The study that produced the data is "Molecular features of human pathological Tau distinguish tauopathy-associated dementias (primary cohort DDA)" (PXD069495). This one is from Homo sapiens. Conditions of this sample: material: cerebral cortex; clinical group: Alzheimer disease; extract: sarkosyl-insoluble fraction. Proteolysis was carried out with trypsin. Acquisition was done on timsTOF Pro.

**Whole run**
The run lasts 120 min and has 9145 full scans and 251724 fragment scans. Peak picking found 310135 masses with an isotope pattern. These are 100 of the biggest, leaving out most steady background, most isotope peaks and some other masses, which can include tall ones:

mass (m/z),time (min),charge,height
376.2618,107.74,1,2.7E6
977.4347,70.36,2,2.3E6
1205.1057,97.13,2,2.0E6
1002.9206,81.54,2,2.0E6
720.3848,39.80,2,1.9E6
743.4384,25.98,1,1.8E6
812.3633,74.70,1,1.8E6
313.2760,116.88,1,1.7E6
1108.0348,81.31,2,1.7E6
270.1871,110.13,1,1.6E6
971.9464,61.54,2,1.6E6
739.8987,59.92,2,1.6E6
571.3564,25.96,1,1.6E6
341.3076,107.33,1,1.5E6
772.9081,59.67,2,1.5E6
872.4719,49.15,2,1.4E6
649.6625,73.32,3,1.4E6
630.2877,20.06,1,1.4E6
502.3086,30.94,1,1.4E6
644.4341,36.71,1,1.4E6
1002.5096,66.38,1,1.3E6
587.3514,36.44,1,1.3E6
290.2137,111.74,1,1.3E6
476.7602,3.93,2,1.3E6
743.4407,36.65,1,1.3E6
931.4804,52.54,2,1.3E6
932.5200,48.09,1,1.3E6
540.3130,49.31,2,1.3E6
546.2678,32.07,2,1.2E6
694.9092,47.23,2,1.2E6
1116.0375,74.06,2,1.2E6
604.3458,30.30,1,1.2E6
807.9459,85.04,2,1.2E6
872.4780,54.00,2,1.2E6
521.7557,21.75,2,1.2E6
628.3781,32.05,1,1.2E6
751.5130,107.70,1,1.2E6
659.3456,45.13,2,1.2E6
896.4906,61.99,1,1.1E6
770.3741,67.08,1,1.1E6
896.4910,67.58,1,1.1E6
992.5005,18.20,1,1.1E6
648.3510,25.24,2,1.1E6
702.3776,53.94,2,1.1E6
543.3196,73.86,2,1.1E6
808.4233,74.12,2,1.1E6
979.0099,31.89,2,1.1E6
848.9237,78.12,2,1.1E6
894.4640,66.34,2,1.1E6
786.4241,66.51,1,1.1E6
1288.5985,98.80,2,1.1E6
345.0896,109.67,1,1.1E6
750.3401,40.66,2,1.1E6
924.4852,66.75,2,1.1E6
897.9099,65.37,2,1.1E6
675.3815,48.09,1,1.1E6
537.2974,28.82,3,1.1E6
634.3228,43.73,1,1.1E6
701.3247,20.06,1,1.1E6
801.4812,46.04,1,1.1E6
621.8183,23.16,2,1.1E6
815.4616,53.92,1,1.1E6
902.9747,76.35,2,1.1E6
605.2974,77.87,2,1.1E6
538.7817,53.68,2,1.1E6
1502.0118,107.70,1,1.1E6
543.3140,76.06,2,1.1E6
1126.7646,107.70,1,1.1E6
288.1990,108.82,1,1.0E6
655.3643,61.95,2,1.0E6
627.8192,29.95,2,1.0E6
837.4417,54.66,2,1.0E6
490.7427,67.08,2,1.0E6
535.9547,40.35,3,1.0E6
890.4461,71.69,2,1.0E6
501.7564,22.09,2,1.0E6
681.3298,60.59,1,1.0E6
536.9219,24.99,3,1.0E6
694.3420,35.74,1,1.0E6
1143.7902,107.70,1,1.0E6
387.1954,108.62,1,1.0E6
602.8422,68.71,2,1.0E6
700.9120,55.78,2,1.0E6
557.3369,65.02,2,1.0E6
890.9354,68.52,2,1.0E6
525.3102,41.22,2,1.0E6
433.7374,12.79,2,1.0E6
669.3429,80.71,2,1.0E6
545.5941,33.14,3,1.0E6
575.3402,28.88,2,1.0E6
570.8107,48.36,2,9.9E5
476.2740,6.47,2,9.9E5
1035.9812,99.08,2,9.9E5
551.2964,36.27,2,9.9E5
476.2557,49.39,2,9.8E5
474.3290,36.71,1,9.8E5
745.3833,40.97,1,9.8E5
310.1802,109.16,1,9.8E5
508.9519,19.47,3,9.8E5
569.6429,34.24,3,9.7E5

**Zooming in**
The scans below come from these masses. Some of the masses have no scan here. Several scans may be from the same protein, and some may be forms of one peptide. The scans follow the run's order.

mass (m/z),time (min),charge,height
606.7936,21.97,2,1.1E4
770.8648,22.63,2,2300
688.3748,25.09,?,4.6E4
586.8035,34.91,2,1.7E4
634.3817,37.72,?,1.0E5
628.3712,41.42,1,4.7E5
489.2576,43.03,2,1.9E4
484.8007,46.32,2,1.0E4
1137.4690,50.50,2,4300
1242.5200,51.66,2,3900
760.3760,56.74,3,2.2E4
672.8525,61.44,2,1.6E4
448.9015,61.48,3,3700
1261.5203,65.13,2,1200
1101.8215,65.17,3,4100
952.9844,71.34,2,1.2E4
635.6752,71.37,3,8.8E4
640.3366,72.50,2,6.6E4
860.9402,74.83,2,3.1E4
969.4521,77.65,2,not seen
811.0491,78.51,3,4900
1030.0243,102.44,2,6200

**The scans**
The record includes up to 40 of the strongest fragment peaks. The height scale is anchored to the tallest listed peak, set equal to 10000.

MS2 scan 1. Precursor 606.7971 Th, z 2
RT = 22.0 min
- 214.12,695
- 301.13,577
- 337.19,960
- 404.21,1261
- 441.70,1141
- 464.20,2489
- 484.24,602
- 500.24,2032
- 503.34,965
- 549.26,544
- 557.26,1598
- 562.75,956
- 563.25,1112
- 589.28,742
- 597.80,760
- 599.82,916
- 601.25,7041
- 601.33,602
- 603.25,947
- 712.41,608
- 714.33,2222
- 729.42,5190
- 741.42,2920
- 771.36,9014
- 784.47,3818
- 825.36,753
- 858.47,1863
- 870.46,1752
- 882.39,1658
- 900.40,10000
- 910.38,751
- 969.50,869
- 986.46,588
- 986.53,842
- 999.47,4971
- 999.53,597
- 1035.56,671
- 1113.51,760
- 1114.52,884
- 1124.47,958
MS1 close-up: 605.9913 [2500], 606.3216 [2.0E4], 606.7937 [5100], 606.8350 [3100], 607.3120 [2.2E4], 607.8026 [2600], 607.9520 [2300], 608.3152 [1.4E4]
Candidate: VNVEGIHC(+71.04)DR
Match probability: 99%
Fragment ions:
mz,ion
214.12,b2
441.70,y7-H2O++
464.20,y3
500.24,y8++
557.26,y9++
601.25,y4
714.33,y5
771.36,y6
882.39,y7-H2O
900.40,y7
999.47,y8
1113.51,y9

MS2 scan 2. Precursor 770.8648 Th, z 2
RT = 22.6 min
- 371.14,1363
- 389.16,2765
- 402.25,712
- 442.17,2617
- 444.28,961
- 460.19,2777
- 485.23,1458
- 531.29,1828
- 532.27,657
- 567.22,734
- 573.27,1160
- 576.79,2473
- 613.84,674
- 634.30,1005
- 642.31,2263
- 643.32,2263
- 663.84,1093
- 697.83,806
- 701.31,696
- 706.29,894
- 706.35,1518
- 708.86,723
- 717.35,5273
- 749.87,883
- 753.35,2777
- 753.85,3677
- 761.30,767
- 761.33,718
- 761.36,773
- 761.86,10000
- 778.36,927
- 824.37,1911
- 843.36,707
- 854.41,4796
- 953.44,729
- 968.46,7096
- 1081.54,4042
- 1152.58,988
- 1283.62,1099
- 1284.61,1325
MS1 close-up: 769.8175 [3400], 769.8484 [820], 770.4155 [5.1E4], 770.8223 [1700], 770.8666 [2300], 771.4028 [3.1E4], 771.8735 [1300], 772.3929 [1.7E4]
Candidate: EQMALNHGEEQVR
Match probability: 99%
Fragment ions:
mz,ion
371.14,b3-H2O
389.16,b3
402.25,y3
442.17,b4-H2O
460.19,b4
531.29,y4
532.27,y9-H2O++
573.27,b5
576.79,y10++
642.31,y11++
643.32,y5-NH3
697.83,y12-NH3++
706.35,y12++
717.35,y6
761.86,parent-H2O++
824.37,b7
854.41,y7
968.46,y8
1081.54,y9
1152.58,y10
1283.62,y11
1284.61,y11 M+1

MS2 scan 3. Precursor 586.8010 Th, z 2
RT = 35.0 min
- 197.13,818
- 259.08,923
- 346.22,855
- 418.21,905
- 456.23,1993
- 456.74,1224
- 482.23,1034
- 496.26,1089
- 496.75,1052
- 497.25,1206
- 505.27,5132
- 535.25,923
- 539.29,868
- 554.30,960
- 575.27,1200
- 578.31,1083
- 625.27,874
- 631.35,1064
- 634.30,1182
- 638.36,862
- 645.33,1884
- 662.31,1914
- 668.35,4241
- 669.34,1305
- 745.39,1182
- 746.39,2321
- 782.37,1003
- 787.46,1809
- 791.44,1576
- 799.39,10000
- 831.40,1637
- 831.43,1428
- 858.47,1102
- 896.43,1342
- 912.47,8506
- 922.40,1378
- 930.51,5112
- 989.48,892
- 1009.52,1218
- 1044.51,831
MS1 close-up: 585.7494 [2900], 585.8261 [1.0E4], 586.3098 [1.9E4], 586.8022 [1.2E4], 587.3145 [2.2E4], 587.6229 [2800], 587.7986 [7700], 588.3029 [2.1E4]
Candidate: YPIMNLHER
Match probability: 99%
Fragment ions:
mz,ion
456.23,PIMN internal
456.74,y7++
496.26,y8-H2O++
496.75,y8-NH3++
505.27,y8++
554.30,y4
668.35,y5
782.37,y6-NH3
799.39,y6
912.47,y7
1009.52,y8

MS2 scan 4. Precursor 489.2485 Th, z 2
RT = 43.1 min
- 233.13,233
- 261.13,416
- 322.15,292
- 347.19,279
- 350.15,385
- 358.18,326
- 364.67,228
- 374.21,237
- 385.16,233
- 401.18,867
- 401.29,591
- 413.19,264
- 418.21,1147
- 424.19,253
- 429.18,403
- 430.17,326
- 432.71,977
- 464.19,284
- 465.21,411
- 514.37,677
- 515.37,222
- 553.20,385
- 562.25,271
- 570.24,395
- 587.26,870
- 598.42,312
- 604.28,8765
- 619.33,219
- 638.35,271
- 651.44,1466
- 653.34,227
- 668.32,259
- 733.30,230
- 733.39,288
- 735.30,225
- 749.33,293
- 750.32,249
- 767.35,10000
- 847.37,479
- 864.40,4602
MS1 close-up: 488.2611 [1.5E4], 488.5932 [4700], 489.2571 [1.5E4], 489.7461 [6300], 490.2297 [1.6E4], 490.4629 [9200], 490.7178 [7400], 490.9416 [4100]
Candidate: LPYWNER
Match probability: 98%
Fragment ions:
mz,ion
322.15,YW-CO internal
350.15,YW internal
374.21,b3
401.18,y3-NH3
418.21,y3
424.19,y6-NH3++
430.17,WNE internal
432.71,y6++
464.19,YWN internal
587.26,y4-NH3
604.28,y4
749.33,y5-H2O
750.32,y5-NH3
767.35,y5
847.37,y6-NH3
864.40,y6

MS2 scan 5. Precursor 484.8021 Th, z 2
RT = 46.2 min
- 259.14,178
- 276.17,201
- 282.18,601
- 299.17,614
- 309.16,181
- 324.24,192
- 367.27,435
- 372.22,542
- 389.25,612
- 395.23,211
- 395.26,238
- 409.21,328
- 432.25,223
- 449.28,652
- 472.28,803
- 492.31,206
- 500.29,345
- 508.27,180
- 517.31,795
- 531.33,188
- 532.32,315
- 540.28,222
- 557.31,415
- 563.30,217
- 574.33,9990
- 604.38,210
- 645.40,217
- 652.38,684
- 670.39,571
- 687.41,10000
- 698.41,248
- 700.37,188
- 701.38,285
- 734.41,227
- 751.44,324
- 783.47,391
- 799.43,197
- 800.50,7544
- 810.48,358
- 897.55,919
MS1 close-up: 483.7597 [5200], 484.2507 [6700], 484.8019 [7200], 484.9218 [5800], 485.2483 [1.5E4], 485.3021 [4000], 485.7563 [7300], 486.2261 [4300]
Candidate: APLIGQLTR
Match probability: 99%
Fragment ions:
mz,ion
259.14,y2-NH3
282.18,b3
299.17,IGQ internal
367.27,a4
372.22,y3-NH3
389.25,y3
395.26,b4
449.28,y8++
500.29,y4-NH3
517.31,y4
557.31,y5-NH3
574.33,y5
670.39,y6-NH3
687.41,y6
783.47,y7-NH3
800.50,y7
897.55,y8

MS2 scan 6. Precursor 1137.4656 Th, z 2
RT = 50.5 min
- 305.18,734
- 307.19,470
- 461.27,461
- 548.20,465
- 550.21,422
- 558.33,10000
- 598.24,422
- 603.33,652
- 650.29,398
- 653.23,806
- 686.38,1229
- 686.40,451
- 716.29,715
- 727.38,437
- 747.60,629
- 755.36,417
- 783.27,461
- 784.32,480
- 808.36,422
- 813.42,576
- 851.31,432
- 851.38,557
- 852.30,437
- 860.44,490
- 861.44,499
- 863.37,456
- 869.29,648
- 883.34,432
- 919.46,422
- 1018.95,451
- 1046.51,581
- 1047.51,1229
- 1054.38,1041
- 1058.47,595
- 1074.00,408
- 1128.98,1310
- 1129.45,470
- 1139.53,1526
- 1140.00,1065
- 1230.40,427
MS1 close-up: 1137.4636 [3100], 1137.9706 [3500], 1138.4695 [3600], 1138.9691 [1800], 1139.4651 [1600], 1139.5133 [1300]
Candidate: SFDC(+71.04)EESGQC(+71.04)WC(+71.04)QPGVTGK
Match probability: 99%
Fragment ions:
mz,ion
305.18,y3
461.27,y5
558.33,y6
653.23,b5
686.38,y7
860.44,y8
861.44,y8 M+1
869.29,b7
1046.51,y9
1054.38,b9

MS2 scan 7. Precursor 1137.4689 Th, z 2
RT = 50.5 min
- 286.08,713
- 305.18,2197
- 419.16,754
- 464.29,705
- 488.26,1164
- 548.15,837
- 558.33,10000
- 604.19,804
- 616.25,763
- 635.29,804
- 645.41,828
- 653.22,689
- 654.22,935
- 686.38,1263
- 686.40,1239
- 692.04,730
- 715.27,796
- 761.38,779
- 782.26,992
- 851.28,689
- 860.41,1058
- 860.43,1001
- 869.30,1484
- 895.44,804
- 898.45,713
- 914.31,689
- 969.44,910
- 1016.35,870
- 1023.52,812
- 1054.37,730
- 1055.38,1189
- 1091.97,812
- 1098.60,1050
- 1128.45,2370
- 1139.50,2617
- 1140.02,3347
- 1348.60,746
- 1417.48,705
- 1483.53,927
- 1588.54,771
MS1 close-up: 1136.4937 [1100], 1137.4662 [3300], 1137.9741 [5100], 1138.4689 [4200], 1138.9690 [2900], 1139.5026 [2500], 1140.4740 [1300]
Same precursor as scan 6 and at about the same time. Shared peaks include that scan's b5, b7, b9, y3, y6, y7 and y8.
Candidate: SFDC(+71.04)EESGQC(+71.04)WC(+71.04)QPGVTGK
Match probability: 99%
Fragment ions:
mz,ion
305.18,y3
558.33,y6
653.22,b5
686.38,y7
782.26,b6
851.28,b7-H2O
860.43,y8
869.30,b7
1054.37,b9
1128.45,parent-H2O++
1348.60,y11
1588.54,b12

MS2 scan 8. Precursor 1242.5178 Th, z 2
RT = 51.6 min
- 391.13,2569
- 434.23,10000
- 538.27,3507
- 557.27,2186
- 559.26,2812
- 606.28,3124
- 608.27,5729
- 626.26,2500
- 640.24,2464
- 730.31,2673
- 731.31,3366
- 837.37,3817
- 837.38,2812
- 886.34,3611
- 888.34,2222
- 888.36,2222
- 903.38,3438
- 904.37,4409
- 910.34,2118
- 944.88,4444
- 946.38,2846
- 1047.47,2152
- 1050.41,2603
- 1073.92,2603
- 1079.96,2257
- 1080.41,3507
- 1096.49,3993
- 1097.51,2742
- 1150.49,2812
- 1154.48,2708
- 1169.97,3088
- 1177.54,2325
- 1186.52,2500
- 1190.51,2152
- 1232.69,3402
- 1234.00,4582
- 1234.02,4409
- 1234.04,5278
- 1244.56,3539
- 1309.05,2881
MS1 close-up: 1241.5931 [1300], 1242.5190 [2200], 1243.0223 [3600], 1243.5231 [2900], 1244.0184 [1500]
Candidate: NPLGC(+71.04)SSC(+71.04)YC(+71.04)FGTTTQC(+71.04)SEAK
Match probability: 90%
Fragment ions:
mz,ion
391.13,C(+71.04)SE internal
434.23,y4
608.27,y5
626.26,b6-NH3
730.31,b7
837.38,y7
886.34,b8-H2O
904.37,b8
1050.41,b9-NH3
1080.41,y18++
1096.49,y10
1234.00,parent-NH3++

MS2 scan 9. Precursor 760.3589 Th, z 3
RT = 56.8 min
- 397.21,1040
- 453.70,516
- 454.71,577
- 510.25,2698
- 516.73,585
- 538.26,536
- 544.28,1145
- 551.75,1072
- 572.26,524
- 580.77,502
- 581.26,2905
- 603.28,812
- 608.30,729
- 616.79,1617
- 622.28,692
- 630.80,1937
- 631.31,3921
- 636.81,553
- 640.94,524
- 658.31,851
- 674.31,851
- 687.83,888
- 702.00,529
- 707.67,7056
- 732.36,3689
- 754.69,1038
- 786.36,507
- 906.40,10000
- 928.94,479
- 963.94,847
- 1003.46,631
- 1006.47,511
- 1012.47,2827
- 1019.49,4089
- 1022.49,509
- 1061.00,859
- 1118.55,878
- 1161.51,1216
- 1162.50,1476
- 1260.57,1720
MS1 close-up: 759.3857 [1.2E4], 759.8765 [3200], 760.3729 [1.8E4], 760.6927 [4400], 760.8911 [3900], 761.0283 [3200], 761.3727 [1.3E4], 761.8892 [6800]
Candidate: TGPPSYAKDDEVIC(+71.04)TSFYSK
Match probability: 99%
Fragment ions:
mz,ion
397.21,y3
453.70,y7++
510.25,y8++
516.73,b10++
544.28,y4
572.26,b11-H2O++
581.26,b11++
603.28,b6
622.28,b12-NH3++
630.80,b12++
631.31,y5
674.31,b7
707.67,y18+++
732.36,y6
754.69,parent-NH3+++
906.40,y7
963.94,y16++
1003.46,y17-H2O++
1012.47,y17++
1019.49,y8
1061.00,y18++
1118.55,y9
1161.51,b11
1162.50,b11 M+1
1260.57,b12

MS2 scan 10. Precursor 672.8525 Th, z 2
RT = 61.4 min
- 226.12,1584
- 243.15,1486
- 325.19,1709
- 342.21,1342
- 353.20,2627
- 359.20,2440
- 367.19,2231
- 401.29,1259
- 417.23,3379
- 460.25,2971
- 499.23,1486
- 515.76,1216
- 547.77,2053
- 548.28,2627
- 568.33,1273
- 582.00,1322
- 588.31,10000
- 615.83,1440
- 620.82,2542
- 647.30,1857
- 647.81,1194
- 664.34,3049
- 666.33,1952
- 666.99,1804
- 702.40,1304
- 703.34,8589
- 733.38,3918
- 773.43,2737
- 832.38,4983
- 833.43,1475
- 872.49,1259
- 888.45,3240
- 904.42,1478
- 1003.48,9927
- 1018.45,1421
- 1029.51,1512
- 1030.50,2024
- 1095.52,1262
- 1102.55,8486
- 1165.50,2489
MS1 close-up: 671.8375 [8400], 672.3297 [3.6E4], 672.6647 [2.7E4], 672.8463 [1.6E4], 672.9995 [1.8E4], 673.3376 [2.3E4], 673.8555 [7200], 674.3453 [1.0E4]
Candidate: NKVDDAWDLLR
Match probability: 99%
Fragment ions:
mz,ion
226.12,b2-NH3
325.19,b3-NH3
342.21,b3
401.29,y3
615.83,y10++
664.34,parent-NH3++
702.40,y5
773.43,y6
888.45,y7
1003.48,y8
1102.55,y9

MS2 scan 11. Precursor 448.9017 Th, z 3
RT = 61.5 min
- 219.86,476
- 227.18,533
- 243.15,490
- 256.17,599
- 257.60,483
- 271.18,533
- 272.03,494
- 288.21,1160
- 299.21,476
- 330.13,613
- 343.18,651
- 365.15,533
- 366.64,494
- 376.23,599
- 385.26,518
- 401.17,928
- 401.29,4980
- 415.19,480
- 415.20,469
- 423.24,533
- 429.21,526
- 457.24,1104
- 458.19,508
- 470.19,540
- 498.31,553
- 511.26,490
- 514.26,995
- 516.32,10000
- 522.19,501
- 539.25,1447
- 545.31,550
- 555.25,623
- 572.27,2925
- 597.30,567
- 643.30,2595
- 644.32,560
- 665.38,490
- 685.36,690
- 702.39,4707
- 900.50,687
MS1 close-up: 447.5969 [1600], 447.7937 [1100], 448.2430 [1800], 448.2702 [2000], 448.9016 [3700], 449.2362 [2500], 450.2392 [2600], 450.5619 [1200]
Candidate: NKVDDAWDLLR
Match probability: 99%
Fragment ions:
mz,ion
243.15,b2
271.18,y2-NH3
288.21,y2
330.13,VDD internal
343.18,y5-NH3++
401.17,VDDA internal
401.29,y3
415.20,b7++
457.24,b4
516.32,y4
555.25,b5-NH3
572.27,b5
643.30,b6
685.36,y5-NH3
702.39,y5

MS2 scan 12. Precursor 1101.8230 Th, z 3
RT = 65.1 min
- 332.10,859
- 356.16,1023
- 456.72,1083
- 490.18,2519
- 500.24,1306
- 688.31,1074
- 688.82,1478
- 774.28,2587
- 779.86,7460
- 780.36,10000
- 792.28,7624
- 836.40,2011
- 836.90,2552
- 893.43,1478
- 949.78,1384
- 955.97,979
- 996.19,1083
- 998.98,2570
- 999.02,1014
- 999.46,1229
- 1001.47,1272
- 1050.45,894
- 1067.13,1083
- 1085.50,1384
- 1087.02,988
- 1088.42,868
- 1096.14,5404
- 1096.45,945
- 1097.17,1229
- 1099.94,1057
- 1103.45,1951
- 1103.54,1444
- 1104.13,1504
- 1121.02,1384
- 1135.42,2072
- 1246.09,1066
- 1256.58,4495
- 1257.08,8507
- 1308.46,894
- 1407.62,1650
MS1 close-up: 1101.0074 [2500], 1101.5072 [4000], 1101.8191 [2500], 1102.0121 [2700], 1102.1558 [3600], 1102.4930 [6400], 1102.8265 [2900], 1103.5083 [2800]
Candidate: GTSEDC(+71.04)QPC(+71.04)AC(+71.04)PLNIPSNNFSPTC(+71.04)HLDR
Match probability: 90%
Fragment ions:
mz,ion
456.72,y7++
490.18,b5
500.24,y8++
774.28,b7-H2O
779.86,y13++
780.36,y13++ M+1
792.28,b7
836.40,y14++
836.90,y14++ M+1
893.43,y15++
999.46,y8
1085.50,y18++
1096.14,parent-NH3+++
1121.02,y19++
1256.58,y21++
1257.08,y21++ M+1
1308.46,b11
1407.62,y23++

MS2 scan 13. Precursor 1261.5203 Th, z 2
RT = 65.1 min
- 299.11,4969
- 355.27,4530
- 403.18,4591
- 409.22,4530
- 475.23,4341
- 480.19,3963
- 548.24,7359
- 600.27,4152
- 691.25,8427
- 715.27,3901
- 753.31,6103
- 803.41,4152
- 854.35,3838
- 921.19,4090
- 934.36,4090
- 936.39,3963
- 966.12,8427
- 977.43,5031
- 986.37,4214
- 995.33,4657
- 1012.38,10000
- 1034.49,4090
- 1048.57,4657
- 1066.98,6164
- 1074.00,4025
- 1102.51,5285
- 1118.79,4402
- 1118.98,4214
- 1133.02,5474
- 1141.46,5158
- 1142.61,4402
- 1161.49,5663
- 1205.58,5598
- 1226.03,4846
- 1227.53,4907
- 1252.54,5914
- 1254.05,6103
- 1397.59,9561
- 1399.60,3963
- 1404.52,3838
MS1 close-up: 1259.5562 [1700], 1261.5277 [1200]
Candidate: C(+71.04)NLC(+71.04)DC(+71.04)FLPGTDATTC(+71.04)DSETK isolated at M+1
Match probability: 65%
Fragment ions:
mz,ion
691.25,b5
753.31,y6
854.35,y7
995.33,b7-NH3
1012.38,b7
1141.46,y10

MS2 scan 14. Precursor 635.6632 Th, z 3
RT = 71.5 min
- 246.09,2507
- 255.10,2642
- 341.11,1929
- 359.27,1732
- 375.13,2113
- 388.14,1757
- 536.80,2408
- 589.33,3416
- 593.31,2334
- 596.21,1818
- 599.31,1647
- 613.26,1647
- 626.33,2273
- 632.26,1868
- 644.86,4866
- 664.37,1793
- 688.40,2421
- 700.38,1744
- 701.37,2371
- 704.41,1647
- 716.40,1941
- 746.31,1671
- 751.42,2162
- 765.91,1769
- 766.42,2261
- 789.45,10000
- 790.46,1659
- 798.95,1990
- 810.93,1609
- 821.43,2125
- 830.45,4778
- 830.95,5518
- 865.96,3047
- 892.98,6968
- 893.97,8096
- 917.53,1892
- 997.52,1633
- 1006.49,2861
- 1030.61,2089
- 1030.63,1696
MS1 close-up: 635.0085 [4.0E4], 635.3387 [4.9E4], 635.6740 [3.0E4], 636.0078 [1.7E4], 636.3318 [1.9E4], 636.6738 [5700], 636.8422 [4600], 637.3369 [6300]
Candidate: C(+71.04)AELEEELKTVTNNLK
Match probability: 99%
Fragment ions:
mz,ion
246.09,b2
375.13,b3
388.14,EEE internal
589.33,y5
644.86,y11++
688.40,y6
700.38,y12-H2O++
746.31,b6
765.91,y13++
766.42,y13++ M+1
789.45,y7
821.43,y14-H2O++
830.45,y14++
830.95,y14++ M+1
865.96,y15++
917.53,y8
1030.63,y9

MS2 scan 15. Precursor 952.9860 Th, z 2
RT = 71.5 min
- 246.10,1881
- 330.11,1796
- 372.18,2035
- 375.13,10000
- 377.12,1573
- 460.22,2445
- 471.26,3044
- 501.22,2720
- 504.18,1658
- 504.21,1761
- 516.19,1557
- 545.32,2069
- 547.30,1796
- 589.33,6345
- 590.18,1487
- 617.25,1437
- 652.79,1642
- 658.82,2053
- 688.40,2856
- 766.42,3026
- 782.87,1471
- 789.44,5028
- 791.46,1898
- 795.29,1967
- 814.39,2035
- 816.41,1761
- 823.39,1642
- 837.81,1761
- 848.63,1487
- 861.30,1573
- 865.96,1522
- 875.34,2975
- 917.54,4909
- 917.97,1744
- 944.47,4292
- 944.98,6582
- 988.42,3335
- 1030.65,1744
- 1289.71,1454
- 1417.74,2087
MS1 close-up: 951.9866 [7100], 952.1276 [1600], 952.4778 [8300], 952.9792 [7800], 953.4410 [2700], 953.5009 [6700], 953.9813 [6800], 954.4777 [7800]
Same neutral mass as scan 14, in a different charge state and at about the same time. Recurring here: scan 14's b2, b3, y5, y6, y7, y8, y9 and y15++.
Candidate: C(+71.04)AELEEELKTVTNNLK
Match probability: 99%
Fragment ions:
mz,ion
246.10,b2
375.13,b3
471.26,y4-NH3
589.33,y5
658.82,b11++
688.40,y6
789.44,y7
814.39,b14-H2O++
823.39,b14++
865.96,y15++
875.34,b7
917.54,y8
944.47,parent-NH3++
944.98,parent-NH3++ M+1
988.42,b8
1030.65,y9
1417.74,y12

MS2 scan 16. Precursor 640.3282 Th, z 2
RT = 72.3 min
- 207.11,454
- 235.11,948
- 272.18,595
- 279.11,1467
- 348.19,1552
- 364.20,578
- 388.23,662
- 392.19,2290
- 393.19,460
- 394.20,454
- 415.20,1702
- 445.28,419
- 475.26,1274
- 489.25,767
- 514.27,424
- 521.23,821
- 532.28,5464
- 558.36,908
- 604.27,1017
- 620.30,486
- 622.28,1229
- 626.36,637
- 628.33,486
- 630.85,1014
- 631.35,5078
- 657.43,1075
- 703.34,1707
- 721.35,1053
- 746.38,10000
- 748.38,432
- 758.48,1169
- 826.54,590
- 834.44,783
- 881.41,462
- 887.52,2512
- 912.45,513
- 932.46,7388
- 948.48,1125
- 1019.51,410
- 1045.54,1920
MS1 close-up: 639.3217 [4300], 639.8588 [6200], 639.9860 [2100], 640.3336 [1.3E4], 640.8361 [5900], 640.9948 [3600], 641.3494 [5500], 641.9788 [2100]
Candidate: SFLWDVGSGVGR
Match probability: 99%
Fragment ions:
mz,ion
207.11,a2
235.11,b2
348.19,b3
388.23,y4
415.20,LWD internal
475.26,y5
514.27,y6-H2O
532.28,y6
631.35,y7
746.38,y8
748.38,b6
932.46,y9
1045.54,y10

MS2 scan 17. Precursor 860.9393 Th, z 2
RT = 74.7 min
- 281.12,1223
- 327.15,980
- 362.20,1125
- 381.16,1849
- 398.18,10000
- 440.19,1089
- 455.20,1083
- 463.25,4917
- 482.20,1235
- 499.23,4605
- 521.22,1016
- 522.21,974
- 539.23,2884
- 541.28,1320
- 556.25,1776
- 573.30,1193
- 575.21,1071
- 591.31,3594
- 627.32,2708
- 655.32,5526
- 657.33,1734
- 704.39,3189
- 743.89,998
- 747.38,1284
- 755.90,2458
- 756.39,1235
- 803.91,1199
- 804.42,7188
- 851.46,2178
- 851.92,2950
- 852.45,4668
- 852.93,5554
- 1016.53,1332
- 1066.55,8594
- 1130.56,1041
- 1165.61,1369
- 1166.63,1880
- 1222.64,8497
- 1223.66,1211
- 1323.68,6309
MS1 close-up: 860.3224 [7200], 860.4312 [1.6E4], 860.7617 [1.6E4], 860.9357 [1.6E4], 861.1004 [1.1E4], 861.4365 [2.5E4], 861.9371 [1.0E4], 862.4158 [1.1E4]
Candidate: NPWTGVSQFLQTSQK
Match probability: 99%
Fragment ions:
mz,ion
362.20,y3
381.16,b3-NH3
398.18,b3
463.25,y4
482.20,b4-NH3
499.23,b4
556.25,b5
573.30,y5-H2O
591.31,y5
655.32,b6
704.39,y6
803.91,y14++
851.46,y7
851.92,parent-H2O++
1066.55,y9
1130.56,b10
1165.61,y10
1222.64,y11
1323.68,y12

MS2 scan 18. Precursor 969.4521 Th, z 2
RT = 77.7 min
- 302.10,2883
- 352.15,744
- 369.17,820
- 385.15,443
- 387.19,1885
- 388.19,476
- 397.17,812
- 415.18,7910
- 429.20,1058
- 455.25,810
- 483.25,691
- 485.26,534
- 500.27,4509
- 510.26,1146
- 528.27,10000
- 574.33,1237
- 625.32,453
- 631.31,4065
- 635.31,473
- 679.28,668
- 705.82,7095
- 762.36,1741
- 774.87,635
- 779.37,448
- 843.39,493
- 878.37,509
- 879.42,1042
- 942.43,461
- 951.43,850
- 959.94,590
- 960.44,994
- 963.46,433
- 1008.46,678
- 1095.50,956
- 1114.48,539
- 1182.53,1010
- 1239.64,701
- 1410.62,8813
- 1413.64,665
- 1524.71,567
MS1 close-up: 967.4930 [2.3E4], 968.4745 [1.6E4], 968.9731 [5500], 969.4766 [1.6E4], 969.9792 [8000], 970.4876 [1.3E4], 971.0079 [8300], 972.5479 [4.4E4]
Candidate: N(+0.98)GEIIPMSSEFTPETER
Match probability: 95%
Fragment ions:
mz,ion
302.10,b3
387.19,a4
397.17,b4-H2O
415.18,b4
500.27,a5
510.26,b5-H2O
528.27,b5
625.32,b6
631.31,y5
679.28,PMSSEF internal
705.82,y12++
762.36,y13++
843.39,b8
879.42,y7
960.44,parent-H2O++
1008.46,y8
1095.50,y9
1182.53,y10
1410.62,y12

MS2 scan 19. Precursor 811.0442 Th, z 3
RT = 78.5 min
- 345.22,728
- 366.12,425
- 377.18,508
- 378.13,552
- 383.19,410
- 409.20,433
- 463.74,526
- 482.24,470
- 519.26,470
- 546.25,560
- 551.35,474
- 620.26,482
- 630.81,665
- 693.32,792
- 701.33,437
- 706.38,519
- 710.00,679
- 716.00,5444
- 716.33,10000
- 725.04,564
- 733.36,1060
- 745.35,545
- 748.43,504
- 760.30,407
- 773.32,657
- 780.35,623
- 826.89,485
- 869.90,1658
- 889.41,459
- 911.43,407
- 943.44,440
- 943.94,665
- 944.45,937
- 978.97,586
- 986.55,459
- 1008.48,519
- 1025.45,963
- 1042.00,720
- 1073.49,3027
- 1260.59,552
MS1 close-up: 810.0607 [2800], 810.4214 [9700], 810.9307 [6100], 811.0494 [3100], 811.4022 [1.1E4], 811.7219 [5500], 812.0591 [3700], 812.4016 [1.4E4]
Candidate: N(+0.98)GLPYFSYDLGSGDTHTM(+15.99)IPTK
Match probability: 80%
Fragment ions:
mz,ion
345.22,y3
383.19,b4
463.74,y8-H2O++
546.25,b5
630.81,y12++
693.32,b6
706.38,y6
716.00,y19+++
716.33,y19+++ M+1
780.35,b7
869.90,y16++
943.44,b8
1073.49,y19++
1260.59,y12

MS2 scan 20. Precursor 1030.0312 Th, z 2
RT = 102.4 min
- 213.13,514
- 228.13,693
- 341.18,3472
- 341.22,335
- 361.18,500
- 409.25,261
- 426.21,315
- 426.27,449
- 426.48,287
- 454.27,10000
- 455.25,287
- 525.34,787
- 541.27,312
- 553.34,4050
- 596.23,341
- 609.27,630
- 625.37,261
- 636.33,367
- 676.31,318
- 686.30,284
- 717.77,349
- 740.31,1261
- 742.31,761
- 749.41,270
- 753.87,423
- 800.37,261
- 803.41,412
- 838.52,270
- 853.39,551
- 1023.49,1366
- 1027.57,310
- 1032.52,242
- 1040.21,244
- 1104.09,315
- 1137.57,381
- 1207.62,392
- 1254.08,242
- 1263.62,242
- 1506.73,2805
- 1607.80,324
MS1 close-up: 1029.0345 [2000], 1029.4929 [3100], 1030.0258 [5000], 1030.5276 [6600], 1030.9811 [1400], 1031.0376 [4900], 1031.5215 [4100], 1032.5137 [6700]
Candidate: (+42.01)-AVQLVPDSALGLLMM(+15.99)TEGR
Match probability: 95%
Fragment ions:
mz,ion
213.13,b2
228.13,VQ internal
341.18,b3
341.22,VQL internal
361.18,y3
426.27,a4
454.27,b4
525.34,a5
541.27,PDSALG internal
553.34,b5
609.27,y5
676.31,y6-CH4SO
740.31,y6
753.87,y14++
1207.62,y11
1506.73,y14

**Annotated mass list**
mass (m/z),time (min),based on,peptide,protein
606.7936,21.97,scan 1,VNVEGIHC(+71.04)DR,LAMA2
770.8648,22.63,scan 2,EQMALNHGEEQVR,BPGM
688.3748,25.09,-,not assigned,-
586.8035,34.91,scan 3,YPIMNLHER,PCYT2
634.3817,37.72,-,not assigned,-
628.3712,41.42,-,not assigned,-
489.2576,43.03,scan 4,LPYWNER,BPGM
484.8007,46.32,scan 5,APLIGQLTR,LAMA2
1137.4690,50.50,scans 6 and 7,SFDC(+71.04)EESGQC(+71.04)WC(+71.04)QPGVTGK,LAMA2
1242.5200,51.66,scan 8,NPLGC(+71.04)SSC(+71.04)YC(+71.04)FGTTTQC(+71.04)SEAK,LAMA2
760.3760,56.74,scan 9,TGPPSYAKDDEVIC(+71.04)TSFYSK,LAMA2
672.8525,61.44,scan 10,NKVDDAWDLLR,LAMA2
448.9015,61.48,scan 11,NKVDDAWDLLR,LAMA2
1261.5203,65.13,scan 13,C(+71.04)NLC(+71.04)DC(+71.04)FLPGTDATTC(+71.04)DSETK isolated at M+1 (uncertain),"LAMA2, if the peptide is right"
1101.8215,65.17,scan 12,GTSEDC(+71.04)QPC(+71.04)AC(+71.04)PLNIPSNNFSPTC(+71.04)HLDR,LAMA2
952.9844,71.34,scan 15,C(+71.04)AELEEELKTVTNNLK,TPM1
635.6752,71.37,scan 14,C(+71.04)AELEEELKTVTNNLK,TPM1
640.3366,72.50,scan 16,SFLWDVGSGVGR,LAMA2
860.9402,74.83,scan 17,NPWTGVSQFLQTSQK,PCYT2
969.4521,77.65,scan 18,N(+0.98)GEIIPMSSEFTPETER,PPM1H
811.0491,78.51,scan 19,N(+0.98)GLPYFSYDLGSGDTHTM(+15.99)IPTK (uncertain),"LAMA2, if the peptide is right"
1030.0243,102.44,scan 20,(+42.01)-AVQLVPDSALGLLMM(+15.99)TEGR,FRMD4A

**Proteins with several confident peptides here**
- Scans 1, 5, 6, 7, 8, 9, 10, 11, 12 and 16: 8 peptides of Laminin subunit alpha-2 (LAMA2, P24043). These scans cover residues 186-205, 799-826, 976-994, 1138-1147, 1159-1179, 1293-1301, 1781-1791 and 2205-2216 of its 3122 residues. Scans 13 and 19 may belong here too.
- Scans 2 and 4: 2 peptides of Bisphosphoglycerate mutase (BPGM, P07738). These scans cover residues 101-113 and 166-172 of its 259 residues.
- Scans 3 and 17: 2 peptides of Ethanolamine-phosphate cytidylyltransferase (PCYT2, Q99447). These scans cover residues 185-199 and 263-271 of its 389 residues.